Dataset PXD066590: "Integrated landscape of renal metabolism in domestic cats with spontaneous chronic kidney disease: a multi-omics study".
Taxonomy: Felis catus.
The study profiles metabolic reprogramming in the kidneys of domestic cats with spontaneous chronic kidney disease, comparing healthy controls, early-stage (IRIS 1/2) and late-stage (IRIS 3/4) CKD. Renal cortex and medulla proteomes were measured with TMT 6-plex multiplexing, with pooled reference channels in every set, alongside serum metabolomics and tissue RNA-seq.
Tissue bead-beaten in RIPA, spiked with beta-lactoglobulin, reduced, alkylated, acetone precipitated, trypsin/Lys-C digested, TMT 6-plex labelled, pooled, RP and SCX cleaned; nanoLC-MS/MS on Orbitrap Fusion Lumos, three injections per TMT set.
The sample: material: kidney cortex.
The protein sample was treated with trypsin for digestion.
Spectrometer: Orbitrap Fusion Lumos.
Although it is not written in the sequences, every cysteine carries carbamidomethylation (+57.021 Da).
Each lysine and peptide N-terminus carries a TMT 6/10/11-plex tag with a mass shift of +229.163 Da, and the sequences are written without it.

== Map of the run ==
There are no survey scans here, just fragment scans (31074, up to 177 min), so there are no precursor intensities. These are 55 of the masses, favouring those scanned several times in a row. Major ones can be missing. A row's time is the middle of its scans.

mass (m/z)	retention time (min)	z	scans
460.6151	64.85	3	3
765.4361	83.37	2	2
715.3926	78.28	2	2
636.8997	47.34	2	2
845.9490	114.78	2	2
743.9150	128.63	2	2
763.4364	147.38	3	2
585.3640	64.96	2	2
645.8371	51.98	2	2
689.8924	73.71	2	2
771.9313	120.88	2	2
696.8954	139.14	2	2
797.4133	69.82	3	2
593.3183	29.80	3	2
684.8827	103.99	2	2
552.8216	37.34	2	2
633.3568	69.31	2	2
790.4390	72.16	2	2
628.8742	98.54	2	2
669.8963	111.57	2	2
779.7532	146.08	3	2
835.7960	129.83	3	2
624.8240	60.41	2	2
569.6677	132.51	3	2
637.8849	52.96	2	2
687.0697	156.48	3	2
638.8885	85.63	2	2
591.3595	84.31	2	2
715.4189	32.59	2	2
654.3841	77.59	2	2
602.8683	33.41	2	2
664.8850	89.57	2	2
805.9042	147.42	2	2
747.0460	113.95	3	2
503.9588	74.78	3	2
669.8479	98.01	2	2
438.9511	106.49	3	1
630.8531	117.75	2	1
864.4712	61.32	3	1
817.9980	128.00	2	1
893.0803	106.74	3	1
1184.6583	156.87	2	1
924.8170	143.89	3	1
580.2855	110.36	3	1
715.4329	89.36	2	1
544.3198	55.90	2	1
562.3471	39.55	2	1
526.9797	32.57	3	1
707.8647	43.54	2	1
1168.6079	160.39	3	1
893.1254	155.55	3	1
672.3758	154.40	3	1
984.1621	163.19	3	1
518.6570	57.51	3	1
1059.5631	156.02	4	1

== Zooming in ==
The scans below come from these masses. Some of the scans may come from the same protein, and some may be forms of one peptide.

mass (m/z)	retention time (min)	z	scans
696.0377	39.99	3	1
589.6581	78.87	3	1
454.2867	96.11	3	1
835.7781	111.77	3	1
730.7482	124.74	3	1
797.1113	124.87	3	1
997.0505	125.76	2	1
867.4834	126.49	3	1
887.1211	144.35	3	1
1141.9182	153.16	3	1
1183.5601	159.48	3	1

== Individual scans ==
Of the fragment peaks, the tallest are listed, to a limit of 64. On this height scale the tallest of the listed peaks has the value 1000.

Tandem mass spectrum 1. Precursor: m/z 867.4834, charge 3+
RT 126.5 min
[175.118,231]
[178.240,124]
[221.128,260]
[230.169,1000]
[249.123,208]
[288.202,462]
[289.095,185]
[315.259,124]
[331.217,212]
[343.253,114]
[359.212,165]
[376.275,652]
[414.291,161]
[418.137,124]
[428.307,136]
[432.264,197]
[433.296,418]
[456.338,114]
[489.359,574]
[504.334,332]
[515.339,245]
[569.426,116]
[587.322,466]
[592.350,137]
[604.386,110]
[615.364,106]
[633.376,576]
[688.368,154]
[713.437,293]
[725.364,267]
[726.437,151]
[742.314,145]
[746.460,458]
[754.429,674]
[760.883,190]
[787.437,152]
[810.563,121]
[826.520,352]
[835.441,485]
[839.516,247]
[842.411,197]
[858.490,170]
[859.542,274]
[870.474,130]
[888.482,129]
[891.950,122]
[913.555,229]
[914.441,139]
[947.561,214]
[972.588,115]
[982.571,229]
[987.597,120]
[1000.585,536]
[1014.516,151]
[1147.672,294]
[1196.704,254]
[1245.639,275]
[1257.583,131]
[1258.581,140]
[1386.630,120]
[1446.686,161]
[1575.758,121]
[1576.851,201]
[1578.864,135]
Peptide: VVSPTISSPVCQEQLIEAGK
Reliability: near certain
Source protein: Talin 2 (TLN2, A0ABI7ZL41)
Explained peaks:
- 230.169: tag ion
- 376.275: y1
- 418.137: int(CQE)
- 428.307: b2
- 433.296: y2
- 504.334: y3
- 515.339: b3
- 615.364: y4-H2O
- 633.376: y4
- 713.437: b5
- 742.314: int(PVCQEQ)
- 746.460: y5
- 826.520: b6
- 835.441: y13-H2O^2
- 859.542: y6
- 913.555: b7
- 972.588: a8
- 982.571: b8-H2O
- 987.597: y7
- 1000.585: b8
- 1196.704: b10

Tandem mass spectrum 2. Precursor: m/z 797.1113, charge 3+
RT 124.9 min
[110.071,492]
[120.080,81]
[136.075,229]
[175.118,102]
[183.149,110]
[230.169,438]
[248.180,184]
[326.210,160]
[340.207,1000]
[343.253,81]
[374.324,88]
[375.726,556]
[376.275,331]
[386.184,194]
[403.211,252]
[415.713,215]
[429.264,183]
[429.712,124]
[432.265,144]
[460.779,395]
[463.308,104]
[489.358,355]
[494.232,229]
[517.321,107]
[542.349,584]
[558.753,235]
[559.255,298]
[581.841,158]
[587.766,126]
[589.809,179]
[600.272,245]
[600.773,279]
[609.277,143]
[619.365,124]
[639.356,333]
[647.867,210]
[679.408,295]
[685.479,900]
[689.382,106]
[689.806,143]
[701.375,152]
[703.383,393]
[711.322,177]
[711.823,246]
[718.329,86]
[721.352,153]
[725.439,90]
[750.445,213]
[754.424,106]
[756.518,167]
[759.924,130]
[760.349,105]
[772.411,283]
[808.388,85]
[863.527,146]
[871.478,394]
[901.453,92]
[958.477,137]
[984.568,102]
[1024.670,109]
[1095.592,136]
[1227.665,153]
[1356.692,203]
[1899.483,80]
Peptide: QALHAIGLEDQIVAQGIPMR
Reliability: near certain
Source protein: Kynurenine 3-monooxygenase (KMO, A0ABI7WF44)
Explained peaks:
- 110.071: immonium H
- 175.118: y1
- 230.169: tag ion
- 340.207: b4^2
- 375.726: b5^2
- 386.184: y3-NH3
- 403.211: y3
- 429.264: b2
- 432.265: b6^2
- 460.779: b7^2
- 517.321: b8^2
- 542.349: b3
- 581.841: b9^2
- 639.356: b10^2
- 679.408: b4
- 701.375: y6
- 703.383: b11^2
- 750.445: b5
- 759.924: b12^2
- 772.411: y7
- 863.527: b6
- 871.478: y8
- 984.568: y9
- 1095.592: y10-NH3
- 1356.692: y12

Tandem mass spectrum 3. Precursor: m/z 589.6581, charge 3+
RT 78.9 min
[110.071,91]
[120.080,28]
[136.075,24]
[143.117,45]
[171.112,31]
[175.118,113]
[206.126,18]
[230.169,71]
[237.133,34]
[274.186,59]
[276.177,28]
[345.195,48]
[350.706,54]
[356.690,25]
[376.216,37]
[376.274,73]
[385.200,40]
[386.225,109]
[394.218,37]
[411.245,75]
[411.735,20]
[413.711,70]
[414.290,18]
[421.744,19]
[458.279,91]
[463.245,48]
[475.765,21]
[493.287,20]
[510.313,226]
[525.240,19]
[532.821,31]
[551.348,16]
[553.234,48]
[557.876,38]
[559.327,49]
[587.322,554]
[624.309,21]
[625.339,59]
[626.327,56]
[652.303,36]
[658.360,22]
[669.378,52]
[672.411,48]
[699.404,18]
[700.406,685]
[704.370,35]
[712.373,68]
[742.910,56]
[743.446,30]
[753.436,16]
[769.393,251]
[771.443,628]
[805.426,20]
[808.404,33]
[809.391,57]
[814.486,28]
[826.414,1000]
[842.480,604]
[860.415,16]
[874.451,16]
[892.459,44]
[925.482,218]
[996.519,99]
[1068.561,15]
Peptide: DLELAAVGGSDVHVR
Reliability: near certain
Source protein: Enoyl-[acyl-carrier-protein] reductase, mitochondrial (MECR, A0ABI8A2T1)
Explained peaks:
- 110.071: immonium H
- 143.117: int(AV-CO)
- 171.112: int(AV)
- 175.118: y1
- 206.126: y3^2
- 230.169: tag ion
- 237.133: int(VH)
- 274.186: y2
- 345.195: b1
- 356.690: y6^2
- 385.200: y7^2
- 394.218: y3-NH3
- 411.245: y3
- 413.711: y8^2
- 458.279: b2
- 463.245: y9^2
- 493.287: y4-NH3
- 510.313: y4
- 559.327: a3
- 587.322: b3
- 625.339: y5
- 672.411: a4
- 700.406: b4
- 712.373: y6
- 743.446: a5
- 753.436: b5-H2O
- 769.393: y7
- 771.443: b5
- 808.404: y8-H2O
- 809.391: y8-NH3
- 814.486: a6
- 826.414: y8
- 842.480: b6
- 925.482: y9
- 996.519: y10

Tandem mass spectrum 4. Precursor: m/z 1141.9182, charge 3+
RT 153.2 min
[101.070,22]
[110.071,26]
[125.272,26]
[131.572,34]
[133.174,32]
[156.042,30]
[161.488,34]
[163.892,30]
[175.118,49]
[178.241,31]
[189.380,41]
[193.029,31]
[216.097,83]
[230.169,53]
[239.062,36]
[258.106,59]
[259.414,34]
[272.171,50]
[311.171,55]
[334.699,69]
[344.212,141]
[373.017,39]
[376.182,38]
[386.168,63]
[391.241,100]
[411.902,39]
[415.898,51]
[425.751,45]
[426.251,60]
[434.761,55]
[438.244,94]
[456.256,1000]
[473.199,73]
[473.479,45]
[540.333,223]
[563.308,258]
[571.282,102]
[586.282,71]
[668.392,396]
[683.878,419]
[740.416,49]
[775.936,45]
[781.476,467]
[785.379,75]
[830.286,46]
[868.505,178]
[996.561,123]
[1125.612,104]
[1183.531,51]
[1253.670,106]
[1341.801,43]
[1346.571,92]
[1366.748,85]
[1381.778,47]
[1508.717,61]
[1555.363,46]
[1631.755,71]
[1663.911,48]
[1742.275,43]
Peptide: NPVQISQEQLLALETALYCTHVDDPSPR
Reliability: near certain
Source protein: Carbonic anhydrase (CA12, A0ABI7ZJ38)
Explained peaks:
- 101.070: immonium Q
- 110.071: immonium H
- 175.118: y1
- 216.097: int(SQ)
- 230.169: tag ion
- 258.106: int(QE)
- 272.171: y2
- 344.212: b1
- 386.168: int(QEQ)
- 438.244: y4-H2O
- 456.256: y4
- 473.199: int(SQEQ)
- 540.333: b3
- 571.282: y5
- 668.392: b4
- 781.476: b5
- 785.379: y7
- 868.505: b6
- 996.561: b7
- 1125.612: b8
- 1253.670: b9
- 1346.571: y11
- 1366.748: b10
- 1631.755: y14

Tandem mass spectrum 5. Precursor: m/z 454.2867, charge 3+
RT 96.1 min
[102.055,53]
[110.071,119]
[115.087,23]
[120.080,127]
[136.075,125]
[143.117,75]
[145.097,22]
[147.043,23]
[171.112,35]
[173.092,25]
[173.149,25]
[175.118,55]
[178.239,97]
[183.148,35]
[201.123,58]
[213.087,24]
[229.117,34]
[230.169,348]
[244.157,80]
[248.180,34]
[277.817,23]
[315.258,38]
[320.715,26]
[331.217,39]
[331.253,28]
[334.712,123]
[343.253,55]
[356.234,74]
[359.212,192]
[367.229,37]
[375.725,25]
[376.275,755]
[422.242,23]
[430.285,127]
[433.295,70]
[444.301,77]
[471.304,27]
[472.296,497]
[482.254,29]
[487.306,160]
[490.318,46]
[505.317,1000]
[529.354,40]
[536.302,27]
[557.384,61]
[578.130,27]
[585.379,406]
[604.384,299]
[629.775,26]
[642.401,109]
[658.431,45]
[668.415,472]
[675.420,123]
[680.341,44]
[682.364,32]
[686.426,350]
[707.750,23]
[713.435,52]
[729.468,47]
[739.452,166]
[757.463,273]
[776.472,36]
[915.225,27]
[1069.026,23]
Peptide: ELLTAVEK
Reliability: near certain
Source protein: Kynurenine 3-monooxygenase (KMO, A0ABI7WF44)
Explained peaks:
- 102.055: immonium E
- 143.117: int(AV-CO)
- 145.097: int(TA-CO)
- 171.112: int(AV)
- 173.092: int(TA)
- 201.123: int(VE-CO)
- 229.117: int(VE)
- 230.169: tag ion
- 244.157: y2-H2O^2
- 331.217: a1
- 359.212: b1
- 376.275: y1
- 444.301: a2
- 472.296: b2
- 487.306: y2-H2O
- 505.317: y2
- 557.384: a3
- 585.379: b3
- 604.384: y3
- 658.431: a4
- 668.415: b4-H2O
- 675.420: y4
- 686.426: b4
- 729.468: a5
- 739.452: b5-H2O
- 757.463: b5
- 776.472: y5

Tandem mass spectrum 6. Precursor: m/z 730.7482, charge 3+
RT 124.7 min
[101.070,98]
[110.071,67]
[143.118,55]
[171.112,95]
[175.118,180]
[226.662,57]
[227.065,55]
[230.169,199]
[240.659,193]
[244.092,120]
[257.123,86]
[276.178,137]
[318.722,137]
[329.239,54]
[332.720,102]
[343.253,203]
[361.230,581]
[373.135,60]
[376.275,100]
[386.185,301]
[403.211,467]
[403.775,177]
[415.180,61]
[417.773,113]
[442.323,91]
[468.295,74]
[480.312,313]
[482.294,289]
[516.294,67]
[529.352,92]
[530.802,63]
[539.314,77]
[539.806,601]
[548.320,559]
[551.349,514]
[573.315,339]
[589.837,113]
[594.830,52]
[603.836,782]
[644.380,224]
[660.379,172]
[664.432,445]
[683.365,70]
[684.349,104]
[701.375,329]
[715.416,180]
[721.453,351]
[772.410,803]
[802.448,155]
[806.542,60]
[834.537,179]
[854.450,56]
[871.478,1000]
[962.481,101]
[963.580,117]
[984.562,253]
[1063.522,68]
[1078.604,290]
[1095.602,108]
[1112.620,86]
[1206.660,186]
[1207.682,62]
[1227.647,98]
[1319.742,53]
Compared with scan 2, the neutral mass is about 199.09 Da lighter. The peaks in common include that scan's y1, y3, y6, y7, y8 and y9. Moved by the same mass, divided by the ion's charge: that scan's b3 to 343.253 (b1 here), b4 to 480.312 (b2 here), b4^2 to 240.659 (b2^2 here), b5 to 551.349 (b3 here), b5^2 to 276.178 (b3^2 here).
Peptide: LHAIGLEDQIVAQGIPMR
Reliability: near certain
Source protein: Kynurenine 3-monooxygenase (KMO, A0ABI7WF44)
Explained peaks:
- 101.070: immonium Q
- 110.071: immonium H
- 143.118: int(IG-CO)
- 171.112: int(IG)
- 175.118: y1
- 230.169: tag ion
- 240.659: b2^2
- 244.092: int(DQ)
- 257.123: int(AQG)
- 276.178: b3^2
- 332.720: b4^2
- 343.253: b1
- 361.230: b5^2
- 373.135: int(EDQ)
- 386.185: y3-NH3
- 403.211: y3
- 415.180: int(GLED)
- 417.773: b6^2
- 480.312: b2
- 482.294: b7^2
- 516.294: y4
- 530.802: b8-H2O^2
- 539.806: b8^2
- 551.349: b3
- 573.315: y5
- 594.830: b9-H2O^2
- 603.836: b9^2
- 660.379: b10^2
- 664.432: b4
- 684.349: y6-NH3
- 701.375: y6
- 721.453: b5
- 772.410: y7
- 806.542: a6
- 834.537: b6
- 854.450: y8-NH3
- 871.478: y8
- 963.580: b7
- 984.562: y9
- 1078.604: b8
- 1095.602: y10-NH3
- 1112.620: y10
- 1206.660: b9
- 1227.647: y11
- 1319.742: b10

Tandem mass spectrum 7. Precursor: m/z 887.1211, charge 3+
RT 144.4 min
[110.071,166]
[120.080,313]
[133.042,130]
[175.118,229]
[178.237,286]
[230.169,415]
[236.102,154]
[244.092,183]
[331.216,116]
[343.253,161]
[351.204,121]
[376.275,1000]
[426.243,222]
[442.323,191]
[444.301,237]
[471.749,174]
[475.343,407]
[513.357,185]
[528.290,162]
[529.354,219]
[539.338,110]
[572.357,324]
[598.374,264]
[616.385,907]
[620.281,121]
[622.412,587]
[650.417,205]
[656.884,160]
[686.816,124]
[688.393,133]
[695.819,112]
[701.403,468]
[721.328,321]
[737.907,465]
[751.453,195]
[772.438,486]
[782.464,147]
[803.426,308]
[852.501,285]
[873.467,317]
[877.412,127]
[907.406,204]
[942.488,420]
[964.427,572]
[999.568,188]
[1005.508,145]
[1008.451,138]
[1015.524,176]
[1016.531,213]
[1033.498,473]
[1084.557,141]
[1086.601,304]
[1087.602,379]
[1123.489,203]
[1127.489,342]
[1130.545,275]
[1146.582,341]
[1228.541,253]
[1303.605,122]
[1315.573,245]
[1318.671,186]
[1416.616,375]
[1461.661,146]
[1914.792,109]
Peptide: TIQEADQDGDSAISFTEFVK
Reliability: near certain
Source protein: EF-hand domain-containing protein (CHP1, A0ABI7Y289)
Explained peaks:
- 120.080: immonium F
- 230.169: tag ion
- 331.216: b1
- 376.275: y1
- 444.301: b2
- 475.343: y2
- 572.357: b3
- 622.412: y3
- 701.403: b4
- 751.453: y4
- 772.438: b5
- 852.501: y5
- 999.568: y6
- 1015.524: b7
- 1016.531: b7 M+1
- 1086.601: y7
- 1087.602: y7 M+1
- 1130.545: b8
Probable co-eluting peptide: LVSSPCCIVTSTYGWTANMER (3+), giving y1 175.118, b2 442.323, b3 529.354, b4 616.385, y5 620.281, y6 721.328, b6 873.467, y7 907.406, y8 964.427, b7 1033.498, y9 1127.489, b8 1146.582, y10 1228.541, y11 1315.573, y12 1416.616

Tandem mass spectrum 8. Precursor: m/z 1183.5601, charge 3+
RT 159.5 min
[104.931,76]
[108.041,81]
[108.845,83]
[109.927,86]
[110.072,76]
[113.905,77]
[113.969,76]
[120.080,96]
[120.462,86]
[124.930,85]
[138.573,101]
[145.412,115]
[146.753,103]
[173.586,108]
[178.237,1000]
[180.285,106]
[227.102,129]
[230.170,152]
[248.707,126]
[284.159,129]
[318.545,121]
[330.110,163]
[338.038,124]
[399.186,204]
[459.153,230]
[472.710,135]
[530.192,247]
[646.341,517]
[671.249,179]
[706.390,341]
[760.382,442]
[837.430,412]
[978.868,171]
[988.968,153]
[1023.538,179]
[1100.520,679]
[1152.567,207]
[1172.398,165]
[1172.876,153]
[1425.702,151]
Peptide: GMLDNPNEPVSDLSYFDCIESVMENSK
Reliability: very likely
Source protein: Talin 2 (TLN2, A0ABI7ZL41)
Explained peaks:
- 120.080: immonium F
- 230.170: tag ion
- 284.159: int(PVS)
- 399.186: int(PVSD)
- 646.341: b4
- 706.390: y4
- 760.382: b5
- 837.430: y5
- 1023.538: y7
- 1100.520: b8
- 1152.567: y8

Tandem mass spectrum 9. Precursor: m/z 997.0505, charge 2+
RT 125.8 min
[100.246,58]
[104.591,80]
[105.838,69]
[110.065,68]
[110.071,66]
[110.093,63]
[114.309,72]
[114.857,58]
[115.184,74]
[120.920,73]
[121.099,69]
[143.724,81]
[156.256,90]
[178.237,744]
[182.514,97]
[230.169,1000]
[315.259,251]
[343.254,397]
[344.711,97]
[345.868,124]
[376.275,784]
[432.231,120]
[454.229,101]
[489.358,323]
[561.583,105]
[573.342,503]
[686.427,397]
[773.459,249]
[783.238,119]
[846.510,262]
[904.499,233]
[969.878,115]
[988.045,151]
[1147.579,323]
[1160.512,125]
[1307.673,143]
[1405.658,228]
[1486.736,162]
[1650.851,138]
Peptide: LTELSMQDEEVIK
Reliability: near certain
Source protein: Mitochondrial import inner membrane translocase subunit (TIMM10, A0ABI7ZAG0)
Explained peaks:
- 230.169: tag ion
- 315.259: a1
- 343.254: b1
- 376.275: y1
- 489.358: y2
- 573.342: b3
- 686.427: b4
- 773.459: b5
- 846.510: y5
- 904.499: b6
- 988.045: parent-H2O^2
- 1147.579: b8
- 1307.673: y9
- 1405.658: b10
- 1486.736: b11-H2O
- 1650.851: y12

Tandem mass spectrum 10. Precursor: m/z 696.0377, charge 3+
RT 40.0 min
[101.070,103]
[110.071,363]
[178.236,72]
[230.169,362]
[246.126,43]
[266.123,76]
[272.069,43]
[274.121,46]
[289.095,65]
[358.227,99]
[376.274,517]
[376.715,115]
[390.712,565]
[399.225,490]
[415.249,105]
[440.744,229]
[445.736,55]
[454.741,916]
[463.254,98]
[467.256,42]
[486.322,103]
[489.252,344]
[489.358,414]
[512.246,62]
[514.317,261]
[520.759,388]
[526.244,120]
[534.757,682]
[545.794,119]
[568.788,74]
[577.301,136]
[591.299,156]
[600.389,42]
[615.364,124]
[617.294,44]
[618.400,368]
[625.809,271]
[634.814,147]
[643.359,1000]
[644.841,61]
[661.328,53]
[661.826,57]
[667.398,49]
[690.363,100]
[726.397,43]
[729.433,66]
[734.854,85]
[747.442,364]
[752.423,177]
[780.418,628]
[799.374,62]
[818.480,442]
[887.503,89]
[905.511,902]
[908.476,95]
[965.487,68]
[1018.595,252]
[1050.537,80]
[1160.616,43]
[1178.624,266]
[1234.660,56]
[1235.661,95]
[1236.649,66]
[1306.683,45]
Peptide: QGVEHQCLSAEELK
Reliability: near certain
Source protein: FAD dependent oxidoreductase domain-containing protein (PIPOX, A0ABI8ALK1)
Explained peaks:
- 101.070: immonium Q
- 110.071: immonium H
- 230.169: tag ion
- 246.126: int(CL-CO)
- 266.123: int(HQ)
- 274.121: int(CL)
- 289.095: int(QC)
- 358.227: b1
- 376.274: y1
- 390.712: b5^2
- 415.249: b2
- 445.736: b6-H2O^2
- 454.741: b6^2
- 486.322: a3
- 489.358: y2
- 514.317: b3
- 526.244: b7-NH3^2
- 534.757: b7^2
- 591.299: b8^2
- 600.389: y3-H2O
- 615.364: a4
- 618.400: y3
- 625.809: b9-H2O^2
- 634.814: b9^2
- 643.359: b4
- 644.841: y9-H2O^2
- 661.328: b10-H2O^2
- 661.826: b10-H2O^2 M+1
- 690.363: parent-NH3^3
- 729.433: y4-H2O
- 734.854: b11^2
- 747.442: y4
- 752.423: a5
- 780.418: b5
- 799.374: b12^2
- 818.480: y5
- 887.503: y6-H2O
- 905.511: y6
- 908.476: b6
- 1018.595: y7
- 1160.616: y8-H2O
- 1178.624: y8
- 1306.683: y9

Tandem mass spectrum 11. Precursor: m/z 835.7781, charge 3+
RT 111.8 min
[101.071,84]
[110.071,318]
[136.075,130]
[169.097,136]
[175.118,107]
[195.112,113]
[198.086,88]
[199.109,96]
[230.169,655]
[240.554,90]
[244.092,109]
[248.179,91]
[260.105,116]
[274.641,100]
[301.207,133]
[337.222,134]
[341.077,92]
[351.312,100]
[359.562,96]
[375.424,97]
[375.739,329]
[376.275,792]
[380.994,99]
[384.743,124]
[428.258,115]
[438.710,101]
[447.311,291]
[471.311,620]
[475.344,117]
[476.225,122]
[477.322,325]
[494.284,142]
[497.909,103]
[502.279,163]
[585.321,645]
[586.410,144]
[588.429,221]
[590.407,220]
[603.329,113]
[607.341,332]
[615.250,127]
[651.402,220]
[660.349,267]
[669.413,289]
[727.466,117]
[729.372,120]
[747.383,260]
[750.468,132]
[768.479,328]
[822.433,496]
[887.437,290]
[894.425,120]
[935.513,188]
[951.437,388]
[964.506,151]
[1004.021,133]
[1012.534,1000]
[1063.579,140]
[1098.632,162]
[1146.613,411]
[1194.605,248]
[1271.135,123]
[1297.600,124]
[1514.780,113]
Peptide: AAVPTVSDQAAAMQLSQCAK
Reliability: near certain
Source protein: Talin 2 (TLN2, A0ABI7ZL41)
Explained peaks:
- 101.071: immonium Q
- 230.169: tag ion
- 301.207: b1
- 376.275: y1
- 447.311: y2
- 471.311: b3
- 607.341: y3
- 651.402: b5-H2O
- 669.413: b5
- 750.468: b6-H2O
- 768.479: b6
- 822.433: y5
- 935.513: y6
- 1063.579: y7
- 1194.605: y8
Probable co-eluting peptide: SGQTGSM[+15.9949]GPPAVPPSFRPEDELEHLTK (4+), giving y2 477.322, b3 502.279, y3 590.407, b4 603.329, b5 660.349, y4 727.466, b6 747.383, b8 951.437, y7 1098.632

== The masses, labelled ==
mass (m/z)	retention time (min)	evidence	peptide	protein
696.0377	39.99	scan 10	QGVEHQCLSAEELK	PIPOX
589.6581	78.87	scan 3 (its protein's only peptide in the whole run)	DLELAAVGGSDVHVR	MECR (rests on one peptide)
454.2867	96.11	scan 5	ELLTAVEK	KMO
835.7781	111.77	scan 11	AAVPTVSDQAAAMQLSQCAK	TLN2
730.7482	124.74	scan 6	LHAIGLEDQIVAQGIPMR	KMO
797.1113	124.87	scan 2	QALHAIGLEDQIVAQGIPMR	KMO
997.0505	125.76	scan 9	LTELSMQDEEVIK	TIMM10
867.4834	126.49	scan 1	VVSPTISSPVCQEQLIEAGK	TLN2
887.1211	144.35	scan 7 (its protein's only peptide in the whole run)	TIQEADQDGDSAISFTEFVK	CHP1 (rests on one peptide)
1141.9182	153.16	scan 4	NPVQISQEQLLALETALYCTHVDDPSPR	CA12
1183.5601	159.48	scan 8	GMLDNPNEPVSDLSYFDCIESVMENSK	TLN2

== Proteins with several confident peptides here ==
- Scans 1, 8 and 11: 3 peptides of Talin 2 (TLN2, A0ABI7ZL41). These scans cover residues 725-744, 1008-1027 and 1377-1403 of its 2557 residues.
- Scans 2, 5 and 6: 3 peptides of Kynurenine 3-monooxygenase (KMO, A0ABI7WF44). These scans cover residues 64-83 and 117-124 of its 477 residues.